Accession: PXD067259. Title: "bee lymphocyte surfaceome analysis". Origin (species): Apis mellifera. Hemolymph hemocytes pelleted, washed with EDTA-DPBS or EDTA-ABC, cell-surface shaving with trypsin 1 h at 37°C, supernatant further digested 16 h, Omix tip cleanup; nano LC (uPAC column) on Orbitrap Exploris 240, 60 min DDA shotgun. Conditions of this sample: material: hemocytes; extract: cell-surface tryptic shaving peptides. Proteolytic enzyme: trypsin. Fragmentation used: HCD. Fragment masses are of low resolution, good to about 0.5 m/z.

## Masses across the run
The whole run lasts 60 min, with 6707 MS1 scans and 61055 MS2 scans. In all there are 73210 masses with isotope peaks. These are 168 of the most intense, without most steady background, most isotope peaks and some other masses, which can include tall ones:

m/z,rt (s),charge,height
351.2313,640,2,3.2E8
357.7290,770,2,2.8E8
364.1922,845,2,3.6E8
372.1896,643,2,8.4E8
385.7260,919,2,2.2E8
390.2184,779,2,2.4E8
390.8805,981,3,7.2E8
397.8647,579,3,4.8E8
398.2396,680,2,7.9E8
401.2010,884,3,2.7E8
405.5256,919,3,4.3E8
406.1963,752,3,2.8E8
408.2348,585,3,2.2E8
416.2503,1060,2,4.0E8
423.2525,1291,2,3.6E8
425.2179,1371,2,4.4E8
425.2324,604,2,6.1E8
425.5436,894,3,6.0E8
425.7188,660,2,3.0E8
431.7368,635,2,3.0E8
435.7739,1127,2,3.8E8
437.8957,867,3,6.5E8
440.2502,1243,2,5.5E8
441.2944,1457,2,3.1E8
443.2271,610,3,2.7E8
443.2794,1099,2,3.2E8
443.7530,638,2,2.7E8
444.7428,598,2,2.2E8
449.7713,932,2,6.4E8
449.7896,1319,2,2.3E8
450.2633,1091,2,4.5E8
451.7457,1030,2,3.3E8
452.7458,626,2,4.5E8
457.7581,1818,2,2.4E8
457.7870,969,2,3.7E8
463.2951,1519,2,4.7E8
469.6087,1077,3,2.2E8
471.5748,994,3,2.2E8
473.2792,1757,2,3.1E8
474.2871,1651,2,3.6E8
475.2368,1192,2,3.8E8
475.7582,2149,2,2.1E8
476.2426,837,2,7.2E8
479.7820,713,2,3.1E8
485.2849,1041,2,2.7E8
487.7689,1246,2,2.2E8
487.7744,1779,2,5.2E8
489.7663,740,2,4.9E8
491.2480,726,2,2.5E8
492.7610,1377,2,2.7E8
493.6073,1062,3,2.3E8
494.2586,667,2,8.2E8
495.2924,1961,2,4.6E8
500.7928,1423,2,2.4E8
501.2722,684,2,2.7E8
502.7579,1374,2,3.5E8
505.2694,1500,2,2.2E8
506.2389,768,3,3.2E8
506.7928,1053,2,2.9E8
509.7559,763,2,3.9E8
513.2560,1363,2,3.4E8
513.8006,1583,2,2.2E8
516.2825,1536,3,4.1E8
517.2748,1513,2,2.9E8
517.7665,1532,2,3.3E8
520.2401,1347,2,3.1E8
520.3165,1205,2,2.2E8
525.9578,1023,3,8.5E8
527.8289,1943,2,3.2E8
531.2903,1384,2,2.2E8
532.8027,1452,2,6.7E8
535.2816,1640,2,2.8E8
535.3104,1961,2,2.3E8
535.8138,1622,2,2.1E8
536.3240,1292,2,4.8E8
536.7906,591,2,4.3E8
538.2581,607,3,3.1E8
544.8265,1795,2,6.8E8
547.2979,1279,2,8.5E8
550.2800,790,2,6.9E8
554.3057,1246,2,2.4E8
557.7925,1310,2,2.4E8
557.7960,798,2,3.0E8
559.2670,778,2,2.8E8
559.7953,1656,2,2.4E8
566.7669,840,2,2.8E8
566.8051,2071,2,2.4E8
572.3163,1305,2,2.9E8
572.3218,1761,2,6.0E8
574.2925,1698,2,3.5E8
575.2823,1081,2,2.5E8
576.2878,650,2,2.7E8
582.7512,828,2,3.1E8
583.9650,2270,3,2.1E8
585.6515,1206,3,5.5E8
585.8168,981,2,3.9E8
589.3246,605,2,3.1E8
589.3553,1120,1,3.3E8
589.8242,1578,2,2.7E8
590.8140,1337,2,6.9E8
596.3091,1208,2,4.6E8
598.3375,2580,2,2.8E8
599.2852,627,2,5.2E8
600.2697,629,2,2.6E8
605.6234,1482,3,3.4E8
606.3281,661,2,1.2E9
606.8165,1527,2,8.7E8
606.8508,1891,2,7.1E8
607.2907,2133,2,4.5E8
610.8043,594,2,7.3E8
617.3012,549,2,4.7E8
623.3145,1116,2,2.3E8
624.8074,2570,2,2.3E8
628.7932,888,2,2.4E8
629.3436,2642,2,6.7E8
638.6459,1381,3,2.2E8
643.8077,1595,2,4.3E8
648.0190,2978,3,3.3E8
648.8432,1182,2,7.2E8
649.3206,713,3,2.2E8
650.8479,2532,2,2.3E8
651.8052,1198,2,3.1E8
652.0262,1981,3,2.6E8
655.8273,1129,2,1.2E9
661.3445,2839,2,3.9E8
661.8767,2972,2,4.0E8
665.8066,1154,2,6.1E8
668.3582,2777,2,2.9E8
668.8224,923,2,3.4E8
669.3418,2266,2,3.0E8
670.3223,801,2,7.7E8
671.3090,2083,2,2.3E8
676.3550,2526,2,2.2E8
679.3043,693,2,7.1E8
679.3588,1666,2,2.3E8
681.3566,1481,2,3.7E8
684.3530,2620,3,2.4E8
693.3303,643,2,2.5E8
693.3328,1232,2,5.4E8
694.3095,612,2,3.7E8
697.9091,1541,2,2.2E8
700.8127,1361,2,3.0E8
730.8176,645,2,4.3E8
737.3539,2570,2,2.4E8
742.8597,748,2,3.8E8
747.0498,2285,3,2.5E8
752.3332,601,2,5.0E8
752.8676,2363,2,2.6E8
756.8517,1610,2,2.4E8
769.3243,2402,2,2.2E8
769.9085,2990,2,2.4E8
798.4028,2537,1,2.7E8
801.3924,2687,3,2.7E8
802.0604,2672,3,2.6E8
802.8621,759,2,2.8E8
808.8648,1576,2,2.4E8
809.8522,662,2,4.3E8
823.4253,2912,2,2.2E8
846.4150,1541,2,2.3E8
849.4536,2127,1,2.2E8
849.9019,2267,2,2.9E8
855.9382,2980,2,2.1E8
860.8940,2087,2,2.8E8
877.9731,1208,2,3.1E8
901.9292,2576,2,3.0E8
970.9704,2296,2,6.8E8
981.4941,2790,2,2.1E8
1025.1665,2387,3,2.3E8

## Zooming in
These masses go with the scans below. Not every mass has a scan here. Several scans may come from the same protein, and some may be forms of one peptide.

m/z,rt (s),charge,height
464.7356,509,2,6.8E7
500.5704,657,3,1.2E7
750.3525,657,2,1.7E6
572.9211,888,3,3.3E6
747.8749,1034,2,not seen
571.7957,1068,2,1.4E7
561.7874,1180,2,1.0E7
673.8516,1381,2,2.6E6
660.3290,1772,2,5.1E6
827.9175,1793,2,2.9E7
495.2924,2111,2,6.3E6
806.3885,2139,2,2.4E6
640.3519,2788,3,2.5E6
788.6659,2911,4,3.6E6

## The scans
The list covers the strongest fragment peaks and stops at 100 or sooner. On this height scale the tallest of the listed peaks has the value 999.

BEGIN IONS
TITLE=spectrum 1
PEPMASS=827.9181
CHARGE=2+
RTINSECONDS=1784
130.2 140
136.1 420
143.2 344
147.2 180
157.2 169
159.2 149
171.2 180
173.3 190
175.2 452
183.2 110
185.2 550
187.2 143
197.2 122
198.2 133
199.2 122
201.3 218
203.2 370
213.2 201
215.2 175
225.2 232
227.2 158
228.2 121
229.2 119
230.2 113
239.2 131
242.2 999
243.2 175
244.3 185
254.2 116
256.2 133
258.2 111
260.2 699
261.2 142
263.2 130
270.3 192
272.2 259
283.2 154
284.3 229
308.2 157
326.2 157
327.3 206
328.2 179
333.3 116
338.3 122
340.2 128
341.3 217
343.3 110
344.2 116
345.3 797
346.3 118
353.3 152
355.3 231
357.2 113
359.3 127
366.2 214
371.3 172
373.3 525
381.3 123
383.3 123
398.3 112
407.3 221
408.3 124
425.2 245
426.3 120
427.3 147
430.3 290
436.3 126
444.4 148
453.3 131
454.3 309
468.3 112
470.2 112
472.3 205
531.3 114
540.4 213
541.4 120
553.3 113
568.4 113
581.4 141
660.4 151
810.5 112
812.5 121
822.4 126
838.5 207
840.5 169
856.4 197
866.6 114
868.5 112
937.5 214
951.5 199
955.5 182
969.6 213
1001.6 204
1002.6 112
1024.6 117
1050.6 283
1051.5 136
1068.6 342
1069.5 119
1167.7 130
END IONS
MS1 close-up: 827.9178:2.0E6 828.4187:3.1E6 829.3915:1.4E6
Assigned peaks: 215.2 is y2 +VP; 453.3 is y4 +HT; 540.4 is y5 +S; 868.5 is y9; 955.5 is y10 +S; 203.2 is b2 +TT; 260.2 is b3 +G; 373.3 is b4 +I; 472.3 is b5 +V; 197.2 is y2-H2O; 185.2 is b2-H2O; 242.2 is b3-H2O; 355.3 is b4-H2O; 454.3 is b5-H2O; 175.2 is a2; 345.3 is a4; 444.4 is a5
Sequences that fit:
* TTGIVLDSGDGVSHTVP | 0.99
Protein: Actin related protein 1 (406122, A0A7M6UW32)

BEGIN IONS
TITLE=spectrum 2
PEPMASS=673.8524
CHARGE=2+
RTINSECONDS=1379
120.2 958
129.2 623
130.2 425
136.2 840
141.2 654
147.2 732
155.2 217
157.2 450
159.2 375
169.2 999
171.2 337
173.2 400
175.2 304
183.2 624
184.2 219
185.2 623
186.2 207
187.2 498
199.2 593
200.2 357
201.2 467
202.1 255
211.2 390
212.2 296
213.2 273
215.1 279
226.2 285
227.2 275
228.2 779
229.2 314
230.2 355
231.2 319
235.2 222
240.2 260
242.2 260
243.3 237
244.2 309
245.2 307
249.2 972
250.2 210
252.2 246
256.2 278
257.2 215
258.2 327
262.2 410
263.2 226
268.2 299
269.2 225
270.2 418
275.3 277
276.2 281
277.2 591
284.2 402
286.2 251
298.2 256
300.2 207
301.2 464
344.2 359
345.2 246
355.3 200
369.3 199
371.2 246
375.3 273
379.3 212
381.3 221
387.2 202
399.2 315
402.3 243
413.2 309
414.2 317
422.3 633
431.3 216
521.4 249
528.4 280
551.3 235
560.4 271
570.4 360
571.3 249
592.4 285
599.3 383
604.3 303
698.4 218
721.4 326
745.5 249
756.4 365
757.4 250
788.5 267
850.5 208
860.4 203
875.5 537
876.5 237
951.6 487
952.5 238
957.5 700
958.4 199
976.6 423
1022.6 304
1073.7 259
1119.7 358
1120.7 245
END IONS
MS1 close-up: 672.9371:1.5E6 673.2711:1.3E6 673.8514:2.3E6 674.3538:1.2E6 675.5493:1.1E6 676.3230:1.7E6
Assigned peaks: 147.2 is y1 +K; 275.3 is y2 +Q; 422.3 is y3 +F; 521.4 is y4 +V; 592.4 is y5 +A; 721.4 is y6 +E; 850.5 is y7 +E; 951.6 is y8 +T; 1022.6 is y9 +A; 1119.7 is y10 +P; 560.4 is y10 2+; 228.2 is b2 +IN; 129.2 is y1-H2O; 379.3 is b4-NH3; 120.2 is Imm-F; 952.5 is y8 isotope; 1120.7 is y10 isotope
Sequences that fit:
* INPATEEAVFQK | 0.99
Protein: Sulfide:quinone oxidoreductase, mitochondrial (LOC100577145, A0A7M7G8W4)

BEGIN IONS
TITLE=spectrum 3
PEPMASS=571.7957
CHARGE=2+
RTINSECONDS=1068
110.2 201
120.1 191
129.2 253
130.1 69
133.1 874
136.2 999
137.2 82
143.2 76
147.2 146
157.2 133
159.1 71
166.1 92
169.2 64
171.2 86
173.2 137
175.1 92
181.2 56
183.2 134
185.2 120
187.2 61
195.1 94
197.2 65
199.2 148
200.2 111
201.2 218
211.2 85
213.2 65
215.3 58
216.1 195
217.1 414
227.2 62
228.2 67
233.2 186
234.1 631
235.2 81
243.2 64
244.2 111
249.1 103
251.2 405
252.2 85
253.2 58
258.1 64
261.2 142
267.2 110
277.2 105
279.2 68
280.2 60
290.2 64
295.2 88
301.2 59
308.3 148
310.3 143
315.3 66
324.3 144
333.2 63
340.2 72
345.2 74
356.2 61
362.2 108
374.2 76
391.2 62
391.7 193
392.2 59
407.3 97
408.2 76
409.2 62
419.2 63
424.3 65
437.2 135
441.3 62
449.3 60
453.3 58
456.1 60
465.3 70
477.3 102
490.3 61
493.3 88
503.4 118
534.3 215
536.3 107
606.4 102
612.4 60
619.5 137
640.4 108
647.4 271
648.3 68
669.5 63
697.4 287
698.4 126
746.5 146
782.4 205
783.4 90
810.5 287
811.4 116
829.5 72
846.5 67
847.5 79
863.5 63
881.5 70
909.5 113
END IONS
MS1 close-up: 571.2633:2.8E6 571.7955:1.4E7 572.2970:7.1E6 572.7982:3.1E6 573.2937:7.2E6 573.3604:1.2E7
Assigned peaks: 133.1 is y1 +N; 234.1 is y2 +T; 333.2 is y3 +V; 640.4 is y6 +HGI; 490.3 is y9 2+ +PIE; 261.2 is b2 +YP; 374.2 is b3 +I; 697.4 is b6 +EHG; 810.5 is b7 +I; 909.5 is b8 +V; 216.1 is y2-H2O; 217.1 is y2-NH3; 315.3 is y3-H2O; 243.2 is b2-H2O; 356.2 is b3-H2O; 233.2 is a2; 612.4 is a5; 881.5 is a8; 503.4 is b4 or y5; 110.2 is Imm-H; 698.4 is b6 isotope; 811.4 is b7 isotope
Sequences that fit:
* YPIEHGIVTN | 0.99
Protein: Actin related protein 1 (406122, A0A7M6UW32)

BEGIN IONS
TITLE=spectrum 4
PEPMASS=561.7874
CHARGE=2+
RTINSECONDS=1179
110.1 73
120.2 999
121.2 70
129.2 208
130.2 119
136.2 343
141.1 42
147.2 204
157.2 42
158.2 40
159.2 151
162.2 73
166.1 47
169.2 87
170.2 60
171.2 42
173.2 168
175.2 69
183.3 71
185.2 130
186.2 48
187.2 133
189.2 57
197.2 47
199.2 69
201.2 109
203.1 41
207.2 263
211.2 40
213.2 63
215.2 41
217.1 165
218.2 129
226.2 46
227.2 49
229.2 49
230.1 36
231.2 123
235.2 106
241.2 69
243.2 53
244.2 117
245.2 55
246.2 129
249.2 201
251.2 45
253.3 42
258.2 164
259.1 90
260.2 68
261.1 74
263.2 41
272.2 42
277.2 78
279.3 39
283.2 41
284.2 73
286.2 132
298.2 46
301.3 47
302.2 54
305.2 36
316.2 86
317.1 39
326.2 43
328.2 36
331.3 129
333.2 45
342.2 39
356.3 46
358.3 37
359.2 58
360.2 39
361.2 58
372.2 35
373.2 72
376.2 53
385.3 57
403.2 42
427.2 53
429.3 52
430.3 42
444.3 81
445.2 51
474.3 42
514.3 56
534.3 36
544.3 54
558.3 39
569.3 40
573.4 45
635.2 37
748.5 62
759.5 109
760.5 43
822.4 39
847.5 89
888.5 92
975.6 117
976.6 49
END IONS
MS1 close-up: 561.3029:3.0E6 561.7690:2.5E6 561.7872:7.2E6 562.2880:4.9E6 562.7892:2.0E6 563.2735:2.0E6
Assigned peaks: 147.2 is y1 +K; 218.2 is y2 +A; 331.3 is y3 +L; 444.3 is y4 +I; 573.4 is y5 +E; 759.5 is y7 +GE; 888.5 is y8 +E; 975.6 is y9 +S; 235.2 is b2 +FS; 129.2 is y1-H2O; 201.2 is y2-NH3; 217.1 is b2-H2O; 403.2 is b4-H2O; 207.2 is a2; 760.5 is y7 isotope
Sequences that fit:
* FSEGEEILAK | 0.99
Protein: Delta(14)-sterol reductase isoform X1 (LOC724925, A0A7M7L923)

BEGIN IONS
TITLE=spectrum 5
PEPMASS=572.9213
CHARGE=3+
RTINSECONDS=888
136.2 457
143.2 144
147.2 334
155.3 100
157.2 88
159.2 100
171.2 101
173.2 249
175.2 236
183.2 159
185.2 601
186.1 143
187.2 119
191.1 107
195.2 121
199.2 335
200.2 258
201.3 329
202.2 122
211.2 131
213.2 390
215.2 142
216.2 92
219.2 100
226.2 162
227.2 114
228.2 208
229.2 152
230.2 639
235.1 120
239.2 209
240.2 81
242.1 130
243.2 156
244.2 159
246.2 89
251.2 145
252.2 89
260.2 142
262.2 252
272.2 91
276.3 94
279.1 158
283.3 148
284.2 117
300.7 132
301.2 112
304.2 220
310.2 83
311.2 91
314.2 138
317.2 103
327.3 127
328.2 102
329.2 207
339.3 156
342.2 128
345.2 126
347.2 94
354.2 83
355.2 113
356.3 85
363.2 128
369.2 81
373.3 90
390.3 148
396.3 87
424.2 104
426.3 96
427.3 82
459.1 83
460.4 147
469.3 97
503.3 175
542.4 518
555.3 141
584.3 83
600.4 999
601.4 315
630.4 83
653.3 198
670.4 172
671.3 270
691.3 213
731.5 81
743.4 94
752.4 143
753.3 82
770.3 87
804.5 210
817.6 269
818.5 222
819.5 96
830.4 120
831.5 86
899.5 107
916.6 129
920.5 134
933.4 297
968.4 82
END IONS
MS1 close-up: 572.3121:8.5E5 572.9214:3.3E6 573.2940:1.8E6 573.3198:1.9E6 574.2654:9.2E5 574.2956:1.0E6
Assigned peaks: 175.2 is y1 +R; 262.2 is y2 +S; 390.3 is y3 +Q; 503.3 is y4 +L; 600.4 is y5 +P; 731.5 is y6 +M; 239.2 is b2 +TH; 354.2 is b3 +D; 469.3 is b4 +D; 584.3 is b5 +D; 671.3 is b6 +S; 770.3 is b7 +V; 899.5 is b8 +E; 157.2 is y1-H2O; 244.2 is y2-H2O; 373.3 is y3-NH3; 653.3 is b6-H2O; 211.2 is a2; 601.4 is y5 isotope
Sequences that fit:
* THDDDSVESMPLQSR | 0.99
Protein: Delta(14)-sterol reductase isoform X1 (LOC724925, A0A7M7L923)

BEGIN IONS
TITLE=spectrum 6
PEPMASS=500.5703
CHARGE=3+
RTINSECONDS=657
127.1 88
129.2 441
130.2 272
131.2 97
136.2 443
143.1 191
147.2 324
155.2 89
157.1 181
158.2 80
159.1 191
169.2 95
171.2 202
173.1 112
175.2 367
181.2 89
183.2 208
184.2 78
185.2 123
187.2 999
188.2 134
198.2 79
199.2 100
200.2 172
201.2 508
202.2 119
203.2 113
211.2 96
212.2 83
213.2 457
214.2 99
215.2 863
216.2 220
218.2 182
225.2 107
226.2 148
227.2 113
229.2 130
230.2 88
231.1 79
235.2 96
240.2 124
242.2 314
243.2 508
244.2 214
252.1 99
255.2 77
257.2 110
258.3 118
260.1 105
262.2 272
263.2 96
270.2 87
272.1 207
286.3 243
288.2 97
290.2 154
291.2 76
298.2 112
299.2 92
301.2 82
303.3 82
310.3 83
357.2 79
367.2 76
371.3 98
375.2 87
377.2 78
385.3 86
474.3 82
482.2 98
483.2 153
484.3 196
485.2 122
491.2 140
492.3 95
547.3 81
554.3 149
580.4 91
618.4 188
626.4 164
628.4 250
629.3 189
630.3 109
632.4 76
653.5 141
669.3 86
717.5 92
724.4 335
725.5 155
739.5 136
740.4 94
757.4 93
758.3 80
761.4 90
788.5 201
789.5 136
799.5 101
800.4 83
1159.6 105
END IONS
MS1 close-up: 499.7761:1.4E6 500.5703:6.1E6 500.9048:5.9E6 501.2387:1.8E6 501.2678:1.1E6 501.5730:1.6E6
Assigned peaks: 147.2 is y1 +K; 262.2 is y2 +D; 377.2 is y3 +D; 491.2 is y4 +N; 628.4 is y5 +H; 243.2 is b2 +IE; 129.2 is y1-H2O; 474.3 is y4-NH3; 225.2 is b2-H2O; 215.2 is a2
Sequences that fit:
* IEVSSDIQHNDDK | 0.99
Protein: Delta(14)-sterol reductase isoform X1 (LOC724925, A0A7M7L923)

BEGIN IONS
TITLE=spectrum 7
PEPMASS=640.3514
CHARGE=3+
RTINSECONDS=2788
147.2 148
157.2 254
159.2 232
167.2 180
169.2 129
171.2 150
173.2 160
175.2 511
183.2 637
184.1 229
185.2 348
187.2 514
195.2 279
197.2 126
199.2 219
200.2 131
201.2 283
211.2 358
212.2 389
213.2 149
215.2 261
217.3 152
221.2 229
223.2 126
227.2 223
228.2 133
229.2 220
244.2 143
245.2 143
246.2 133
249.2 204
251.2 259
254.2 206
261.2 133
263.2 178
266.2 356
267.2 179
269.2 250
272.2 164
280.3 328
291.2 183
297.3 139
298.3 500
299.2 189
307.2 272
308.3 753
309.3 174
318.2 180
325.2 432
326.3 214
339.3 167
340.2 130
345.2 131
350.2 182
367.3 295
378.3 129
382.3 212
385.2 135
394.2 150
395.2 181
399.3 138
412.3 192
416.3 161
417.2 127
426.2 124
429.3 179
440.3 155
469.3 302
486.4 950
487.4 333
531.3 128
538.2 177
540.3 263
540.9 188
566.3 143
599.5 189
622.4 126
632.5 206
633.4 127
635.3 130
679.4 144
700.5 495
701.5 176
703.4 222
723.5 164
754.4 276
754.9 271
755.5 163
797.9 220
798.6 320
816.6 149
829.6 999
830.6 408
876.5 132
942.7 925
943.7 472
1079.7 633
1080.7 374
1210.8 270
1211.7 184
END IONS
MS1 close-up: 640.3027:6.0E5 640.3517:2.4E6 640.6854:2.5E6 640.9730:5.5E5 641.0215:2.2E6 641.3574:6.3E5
Assigned peaks: 175.2 is y1 +R; 486.4 is y4 +PTI; 599.5 is y5 +I; 700.5 is y6 +T; 829.6 is y7 +E; 942.7 is y8 +L; 1079.7 is y9 +H; 540.3 is y9 2+; 1210.8 is y10 +M; 754.4 is y13 2+ +PSL; 797.9 is y14 2+ +S; 212.2 is b2 +NP; 325.2 is b3 +L; 412.3 is b4 +S; 816.6 is b15 2+; 157.2 is y1-H2O; 469.3 is y4-NH3; 307.2 is b3-H2O; 395.2 is b4-NH3; 297.3 is a3; 195.2 is b2-NH3 or y3 2+; 487.4 is y4 isotope; 701.5 is y6 isotope; 830.6 is y7 isotope; 943.7 is y8 isotope; 1080.7 is y9 isotope; 1211.7 is y10 isotope
Sequences that fit:
* NPLSPSLMHLETIPTIR | 0.99
Protein: Delta(14)-sterol reductase isoform X1 (LOC724925, A0A7M7L923)

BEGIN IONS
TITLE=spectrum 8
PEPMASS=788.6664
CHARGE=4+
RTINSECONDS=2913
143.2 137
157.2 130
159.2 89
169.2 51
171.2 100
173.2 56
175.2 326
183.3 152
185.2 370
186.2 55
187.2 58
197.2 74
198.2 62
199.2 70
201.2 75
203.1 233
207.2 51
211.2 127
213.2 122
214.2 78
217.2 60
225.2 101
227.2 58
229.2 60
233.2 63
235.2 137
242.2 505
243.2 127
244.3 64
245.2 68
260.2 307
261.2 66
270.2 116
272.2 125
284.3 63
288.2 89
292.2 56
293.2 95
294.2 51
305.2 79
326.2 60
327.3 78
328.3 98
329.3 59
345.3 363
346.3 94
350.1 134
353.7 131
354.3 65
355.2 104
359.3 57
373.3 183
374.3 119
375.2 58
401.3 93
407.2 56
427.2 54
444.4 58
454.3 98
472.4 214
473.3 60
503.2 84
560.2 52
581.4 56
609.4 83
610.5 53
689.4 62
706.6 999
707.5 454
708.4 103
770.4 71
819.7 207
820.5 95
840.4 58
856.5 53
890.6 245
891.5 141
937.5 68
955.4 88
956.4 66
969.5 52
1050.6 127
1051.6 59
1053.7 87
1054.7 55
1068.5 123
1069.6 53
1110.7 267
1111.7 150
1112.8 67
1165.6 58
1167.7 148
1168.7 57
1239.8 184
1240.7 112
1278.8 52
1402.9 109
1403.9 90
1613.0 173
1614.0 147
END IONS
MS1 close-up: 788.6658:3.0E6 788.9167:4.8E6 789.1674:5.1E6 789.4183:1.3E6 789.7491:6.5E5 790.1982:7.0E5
Against scan 1, this peptide measures about 1496.81 Da heavier. Recurring here: scan 1's b2, b3 and b4.
Assigned peaks: 175.2 is y1 +R; 288.2 is y2 +L; 401.3 is y3 +I; 201.2 is y3 2+; 609.4 is y5 +HA; 305.2 is y5 2+; 706.6 is y6 +P; 353.7 is y6 2+; 819.7 is y7 +L; 890.6 is y8 +A; 1053.7 is y9 +Y; 1110.7 is y10 +G; 1239.8 is y11 +E; 1402.9 is y12 +Y; 1613.0 is y14 +PI; 1068.5 is y19 2+; 203.1 is b2 +TT; 260.2 is b3 +G; 373.3 is b4 +I; 157.2 is y1-H2O; 270.2 is y2-H2O; 185.2 is b2-H2O; 242.2 is b3-H2O; 345.3 is a4; 444.4 is a5; 454.3 is b5-H2O or y4-H2O; 472.4 is y4 or b5; 707.5 is y6 isotope; 820.5 is y7 isotope; 891.5 is y8 isotope; 1054.7 is y9 isotope; 1111.7 is y10 isotope; 1240.7 is y11 isotope; 1403.9 is y12 isotope; 1614.0 is y14 isotope
Sequences that fit:
* TTGIVLDSGDGVSHTVPIYEGYALPHAILR | 0.99
Protein: Actin related protein 1 (406122, A0A7M6UW32)

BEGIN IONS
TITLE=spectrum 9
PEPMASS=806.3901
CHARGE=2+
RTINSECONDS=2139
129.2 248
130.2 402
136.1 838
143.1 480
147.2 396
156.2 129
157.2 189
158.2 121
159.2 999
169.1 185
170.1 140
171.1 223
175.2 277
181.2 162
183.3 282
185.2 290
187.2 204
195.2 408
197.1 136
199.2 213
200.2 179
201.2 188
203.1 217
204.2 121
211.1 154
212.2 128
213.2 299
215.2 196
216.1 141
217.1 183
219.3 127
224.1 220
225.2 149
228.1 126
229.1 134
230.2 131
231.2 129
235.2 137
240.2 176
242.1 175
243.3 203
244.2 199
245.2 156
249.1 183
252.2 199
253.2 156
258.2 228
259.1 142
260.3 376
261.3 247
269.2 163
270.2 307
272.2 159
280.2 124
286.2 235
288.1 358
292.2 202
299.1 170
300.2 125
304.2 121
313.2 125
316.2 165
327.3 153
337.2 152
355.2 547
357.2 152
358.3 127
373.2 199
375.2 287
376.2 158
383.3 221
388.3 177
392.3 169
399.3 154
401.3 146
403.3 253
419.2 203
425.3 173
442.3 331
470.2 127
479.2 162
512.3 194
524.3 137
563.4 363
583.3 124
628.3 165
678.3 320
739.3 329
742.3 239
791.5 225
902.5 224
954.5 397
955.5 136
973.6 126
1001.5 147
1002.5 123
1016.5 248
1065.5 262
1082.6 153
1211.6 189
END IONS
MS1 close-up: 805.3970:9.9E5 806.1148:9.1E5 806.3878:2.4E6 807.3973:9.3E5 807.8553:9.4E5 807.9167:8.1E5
Assigned peaks: 147.2 is y1 +K; 260.3 is y2 +I; 375.2 is y3 +D; 563.4 is y5 +ST; 678.3 is y6 +D; 791.5 is y7 +I; 954.5 is y8 +Y; 1082.6 is y9 +Q; 1211.6 is y10 +E; 288.1 is b3 +ETG; 401.3 is b4 +I; 1065.5 is y9-NH3; 213.2 is b2-H2O; 270.2 is b3-H2O; 383.3 is b4-H2O; 512.3 is b5-H2O; 203.1 is a2; 136.1 is Imm-Y; 955.5 is y8 isotope
Sequences that fit:
* ETGIEQYIDSTDIK | 0.99
Protein: Delta(14)-sterol reductase isoform X1 (LOC724925, A0A7M7L923)

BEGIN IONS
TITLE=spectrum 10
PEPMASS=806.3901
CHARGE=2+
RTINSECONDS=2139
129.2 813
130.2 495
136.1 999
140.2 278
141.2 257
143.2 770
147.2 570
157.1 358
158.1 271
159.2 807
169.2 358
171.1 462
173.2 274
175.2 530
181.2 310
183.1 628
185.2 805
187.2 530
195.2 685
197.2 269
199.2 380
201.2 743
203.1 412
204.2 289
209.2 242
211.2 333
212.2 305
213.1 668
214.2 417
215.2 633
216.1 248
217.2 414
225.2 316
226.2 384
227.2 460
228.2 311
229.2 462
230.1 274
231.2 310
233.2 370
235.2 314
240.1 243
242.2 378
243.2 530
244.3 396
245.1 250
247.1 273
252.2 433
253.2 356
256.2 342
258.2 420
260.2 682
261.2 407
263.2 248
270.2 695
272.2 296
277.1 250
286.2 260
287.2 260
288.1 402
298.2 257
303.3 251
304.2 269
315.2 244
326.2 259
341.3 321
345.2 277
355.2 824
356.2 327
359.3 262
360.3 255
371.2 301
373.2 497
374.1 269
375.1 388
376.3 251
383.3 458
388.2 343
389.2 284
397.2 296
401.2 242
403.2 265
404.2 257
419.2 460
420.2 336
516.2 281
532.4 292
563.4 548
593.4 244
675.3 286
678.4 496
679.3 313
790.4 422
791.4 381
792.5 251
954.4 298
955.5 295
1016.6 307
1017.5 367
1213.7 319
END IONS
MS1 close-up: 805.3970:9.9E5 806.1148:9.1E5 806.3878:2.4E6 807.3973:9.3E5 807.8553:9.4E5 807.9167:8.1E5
Same precursor as scan 9 and at about the same time. Recurring here: that scan's b3, b4, y1, y3, y5, y6, y7 and y8.
Assigned peaks: 147.2 is y1 +K; 375.1 is y3 +DI; 563.4 is y5 +ST; 678.4 is y6 +D; 791.4 is y7 +I; 954.4 is y8 +Y; 231.2 is b2 +ET; 288.1 is b3 +G; 401.2 is b4 +I; 129.2 is y1-H2O; 242.2 is y2-H2O; 213.1 is b2-H2O; 270.2 is b3-H2O; 383.3 is b4-H2O; 203.1 is a2; 260.2 is y2 or a3; 136.1 is Imm-Y; 792.5 is y7 isotope
Sequences that fit:
* ETGIEQYIDSTDIK | 0.99
Protein: Delta(14)-sterol reductase isoform X1 (LOC724925, A0A7M7L923)

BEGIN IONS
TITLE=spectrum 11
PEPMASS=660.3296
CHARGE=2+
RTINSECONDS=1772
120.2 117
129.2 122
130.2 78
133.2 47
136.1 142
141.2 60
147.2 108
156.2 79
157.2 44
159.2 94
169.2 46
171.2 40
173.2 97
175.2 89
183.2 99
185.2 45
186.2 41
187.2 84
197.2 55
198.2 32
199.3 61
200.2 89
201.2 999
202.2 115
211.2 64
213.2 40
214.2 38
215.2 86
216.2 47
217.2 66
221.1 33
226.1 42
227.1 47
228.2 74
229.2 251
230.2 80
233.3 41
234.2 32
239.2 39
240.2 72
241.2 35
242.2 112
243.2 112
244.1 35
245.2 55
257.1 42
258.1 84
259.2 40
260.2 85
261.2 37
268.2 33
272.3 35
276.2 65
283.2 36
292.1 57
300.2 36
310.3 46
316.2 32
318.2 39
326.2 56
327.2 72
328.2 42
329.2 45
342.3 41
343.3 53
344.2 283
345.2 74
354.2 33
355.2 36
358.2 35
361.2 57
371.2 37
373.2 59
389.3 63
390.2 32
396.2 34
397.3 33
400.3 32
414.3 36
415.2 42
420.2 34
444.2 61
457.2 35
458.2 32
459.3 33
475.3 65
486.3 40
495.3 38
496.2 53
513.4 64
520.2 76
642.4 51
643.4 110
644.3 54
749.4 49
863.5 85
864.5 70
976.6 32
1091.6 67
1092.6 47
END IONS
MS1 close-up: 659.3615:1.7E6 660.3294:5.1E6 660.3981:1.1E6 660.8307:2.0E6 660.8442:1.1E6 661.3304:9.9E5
Assigned peaks: 147.2 is y1 +K; 276.2 is y2 +E; 389.3 is y3 +I; 520.2 is y4 +M; 749.4 is y6 +TQ; 863.5 is y7 +N; 976.6 is y8 +I; 1091.6 is y9 +D; 229.2 is b2 +DI; 344.2 is b3 +D; 457.2 is b4 +I; 129.2 is y1-H2O; 258.1 is y2-H2O; 211.2 is b2-H2O; 326.2 is b3-H2O; 201.2 is a2; 316.2 is a3; 1092.6 is y9 isotope
Sequences that fit:
* DIDINTQMIEK | 0.99
Protein: Delta(14)-sterol reductase isoform X1 (LOC724925, A0A7M7L923)

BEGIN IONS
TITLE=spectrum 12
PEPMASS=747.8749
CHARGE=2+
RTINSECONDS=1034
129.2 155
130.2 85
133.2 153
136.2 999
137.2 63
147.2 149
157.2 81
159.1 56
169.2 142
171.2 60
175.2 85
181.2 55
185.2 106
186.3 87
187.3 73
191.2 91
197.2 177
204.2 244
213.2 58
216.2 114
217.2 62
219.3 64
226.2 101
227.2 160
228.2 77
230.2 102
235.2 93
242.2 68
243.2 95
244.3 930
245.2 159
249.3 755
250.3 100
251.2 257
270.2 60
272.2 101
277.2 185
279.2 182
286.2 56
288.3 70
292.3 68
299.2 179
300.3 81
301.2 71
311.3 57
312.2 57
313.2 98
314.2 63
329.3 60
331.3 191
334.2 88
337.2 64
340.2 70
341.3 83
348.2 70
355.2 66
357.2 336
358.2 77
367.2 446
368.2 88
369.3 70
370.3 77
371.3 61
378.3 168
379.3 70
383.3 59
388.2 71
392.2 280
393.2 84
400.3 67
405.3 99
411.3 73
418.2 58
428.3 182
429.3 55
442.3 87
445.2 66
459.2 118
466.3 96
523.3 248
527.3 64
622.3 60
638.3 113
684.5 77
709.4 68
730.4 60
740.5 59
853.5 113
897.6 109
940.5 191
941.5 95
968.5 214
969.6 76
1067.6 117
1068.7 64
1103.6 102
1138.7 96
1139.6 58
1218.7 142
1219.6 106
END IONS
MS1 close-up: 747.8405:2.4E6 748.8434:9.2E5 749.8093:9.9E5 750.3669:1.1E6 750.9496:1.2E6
Assigned peaks: 147.2 is y1 +K; 244.3 is y2 +P; 331.3 is y3 +S; 459.2 is y4 +Q; 622.3 is y5 +Y; 709.4 is y6 +S; 897.6 is y8 +ST; 968.5 is y9 +A; 1067.6 is y10 +V; 1138.7 is y11 +A; 357.2 is b3 +DQL; 428.3 is b4 +A; 527.3 is b5 +V; 129.2 is y1-H2O; 313.2 is y3-H2O; 442.3 is y4-NH3; 340.2 is b3-NH3; 411.3 is b4-NH3; 216.2 is a2; 329.3 is a3; 400.3 is a4; 226.2 is b2-H2O or y2-H2O; 227.2 is b2-NH3 or y2-NH3; 136.2 is Imm-Y; 358.2 is b3 isotope; 429.3 is b4 isotope; 969.6 is y9 isotope; 1068.7 is y10 isotope; 1139.6 is y11 isotope
Sequences that fit:
* DQLAVASTSYQSPK | 0.98
Protein: hydroxyisourate hydrolase (LOC409534, A0A7M7INY9)

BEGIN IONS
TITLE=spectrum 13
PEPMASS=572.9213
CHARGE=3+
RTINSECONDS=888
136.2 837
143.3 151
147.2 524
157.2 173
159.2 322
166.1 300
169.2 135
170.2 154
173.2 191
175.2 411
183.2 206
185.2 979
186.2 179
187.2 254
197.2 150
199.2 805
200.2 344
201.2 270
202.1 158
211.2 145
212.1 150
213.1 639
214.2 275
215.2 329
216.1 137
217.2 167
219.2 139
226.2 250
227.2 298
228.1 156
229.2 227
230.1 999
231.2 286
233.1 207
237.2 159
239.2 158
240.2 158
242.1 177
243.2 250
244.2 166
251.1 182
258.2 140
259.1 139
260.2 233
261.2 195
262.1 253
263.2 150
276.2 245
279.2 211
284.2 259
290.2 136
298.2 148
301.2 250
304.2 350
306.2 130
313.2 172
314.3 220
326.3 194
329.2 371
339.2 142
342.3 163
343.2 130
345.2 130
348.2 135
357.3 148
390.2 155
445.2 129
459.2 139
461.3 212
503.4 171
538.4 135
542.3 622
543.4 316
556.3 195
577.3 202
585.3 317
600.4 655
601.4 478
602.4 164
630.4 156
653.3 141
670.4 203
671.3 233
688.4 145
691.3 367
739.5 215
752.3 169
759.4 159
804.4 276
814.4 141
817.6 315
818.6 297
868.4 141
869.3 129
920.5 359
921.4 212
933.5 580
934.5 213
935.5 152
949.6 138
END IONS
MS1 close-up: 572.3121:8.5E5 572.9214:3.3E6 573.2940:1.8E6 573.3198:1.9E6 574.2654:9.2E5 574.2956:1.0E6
The same precursor as scan 5 and at about the same time. Recurring here: scan 5's b2, b6, y1, y2, y3, y4 and y5.
Assigned peaks: 175.2 is y1 +R; 262.1 is y2 +S; 390.2 is y3 +Q; 503.4 is y4 +L; 600.4 is y5 +P; 239.2 is b2 +TH; 671.3 is b6; 211.2 is a2; 326.3 is a3
Sequences that fit:
* THDDDSVESMPLQSR | 0.90
Protein: Delta(14)-sterol reductase isoform X1 (LOC724925, A0A7M7L923)

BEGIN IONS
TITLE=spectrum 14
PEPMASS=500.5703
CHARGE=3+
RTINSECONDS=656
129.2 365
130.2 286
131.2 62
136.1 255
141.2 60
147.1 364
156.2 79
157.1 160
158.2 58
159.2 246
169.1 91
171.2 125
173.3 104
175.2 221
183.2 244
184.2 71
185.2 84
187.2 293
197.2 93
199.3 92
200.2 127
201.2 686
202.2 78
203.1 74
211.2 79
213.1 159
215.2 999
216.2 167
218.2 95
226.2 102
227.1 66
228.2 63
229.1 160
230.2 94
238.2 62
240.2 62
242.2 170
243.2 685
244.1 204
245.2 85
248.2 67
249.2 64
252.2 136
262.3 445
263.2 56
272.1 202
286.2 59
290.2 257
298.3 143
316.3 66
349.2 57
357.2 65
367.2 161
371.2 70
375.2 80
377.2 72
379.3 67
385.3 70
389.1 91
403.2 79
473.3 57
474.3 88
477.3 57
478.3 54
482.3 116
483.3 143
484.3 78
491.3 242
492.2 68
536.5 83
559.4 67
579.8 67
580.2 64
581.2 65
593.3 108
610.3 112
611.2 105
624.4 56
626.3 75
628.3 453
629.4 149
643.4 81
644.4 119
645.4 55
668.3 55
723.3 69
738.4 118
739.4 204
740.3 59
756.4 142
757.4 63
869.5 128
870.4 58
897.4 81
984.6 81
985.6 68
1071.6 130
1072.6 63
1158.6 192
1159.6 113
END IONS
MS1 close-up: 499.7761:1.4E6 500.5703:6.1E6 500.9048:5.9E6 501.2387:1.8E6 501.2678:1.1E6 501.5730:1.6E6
Same precursor as scan 6 and at about the same time. Shared peaks include that scan's b2, y1, y2, y3, y4 and y5.
Assigned peaks: 147.1 is y1 +K; 262.3 is y2 +D; 377.2 is y3 +D; 491.3 is y4 +N; 628.3 is y5 +H; 756.4 is y6 +Q; 869.5 is y7 +I; 984.6 is y8 +D; 1071.6 is y9 +S; 536.5 is y9 2+; 1158.6 is y10 +S; 579.8 is y10 2+; 243.2 is b2 +IE; 316.3 is b6 2+; 129.2 is y1-H2O; 473.3 is y4-H2O; 474.3 is y4-NH3; 610.3 is y5-H2O; 738.4 is y6-H2O; 739.4 is y6-NH3; 215.2 is a2; 492.2 is y4 isotope; 740.3 is y6-NH3 isotope; 757.4 is y6 isotope; 870.4 is y7 isotope; 1072.6 is y9 isotope; 1159.6 is y10 isotope
Sequences that fit:
* IEVSSDIQHNDDK | 0.99
Protein: Delta(14)-sterol reductase isoform X1 (LOC724925, A0A7M7L923)

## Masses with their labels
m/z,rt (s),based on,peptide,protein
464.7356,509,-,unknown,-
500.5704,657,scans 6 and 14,IEVSSDIQHNDDK,Delta(14)-sterol reductase isoform X1 (A0A7M7L923)
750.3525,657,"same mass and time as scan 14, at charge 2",IEVSSDIQHNDDK,Delta(14)-sterol reductase isoform X1 (A0A7M7L923)
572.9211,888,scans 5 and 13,THDDDSVESMPLQSR,Delta(14)-sterol reductase isoform X1 (A0A7M7L923)
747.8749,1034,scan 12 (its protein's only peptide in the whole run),DQLAVASTSYQSPK,hydroxyisourate hydrolase (A0A7M7INY9) (rests on one peptide)
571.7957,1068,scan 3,YPIEHGIVTN,Actin related protein 1 (A0A7M6UW32)
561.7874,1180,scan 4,FSEGEEILAK,Delta(14)-sterol reductase isoform X1 (A0A7M7L923)
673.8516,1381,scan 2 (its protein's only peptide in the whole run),INPATEEAVFQK,"Sulfide:quinone oxidoreductase, mitochondrial (A0A7M7G8W4) (rests on one peptide)"
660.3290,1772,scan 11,DIDINTQMIEK,Delta(14)-sterol reductase isoform X1 (A0A7M7L923)
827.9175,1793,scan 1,TTGIVLDSGDGVSHTVP,Actin related protein 1 (A0A7M6UW32)
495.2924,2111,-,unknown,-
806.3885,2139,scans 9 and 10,ETGIEQYIDSTDIK,Delta(14)-sterol reductase isoform X1 (A0A7M7L923)
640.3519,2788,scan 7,NPLSPSLMHLETIPTIR,Delta(14)-sterol reductase isoform X1 (A0A7M7L923)
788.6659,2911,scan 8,TTGIVLDSGDGVSHTVPIYEGYALPHAILR,Actin related protein 1 (A0A7M6UW32)

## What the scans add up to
- Scans 1, 3 and 8: 3 peptides of Actin related protein 1 (406122, A0A7M6UW32). These scans cover residues 70-79 and 149-178 of its 376 residues.
- Scans 4, 5, 6, 7, 9, 10, 11, 13 and 14: 6 peptides of Delta(14)-sterol reductase isoform X1 (LOC724925, A0A7M7L923). These scans cover residues 47-56, 81-94, 152-164, 171-185, 260-270 and 589-605 of its 690 residues.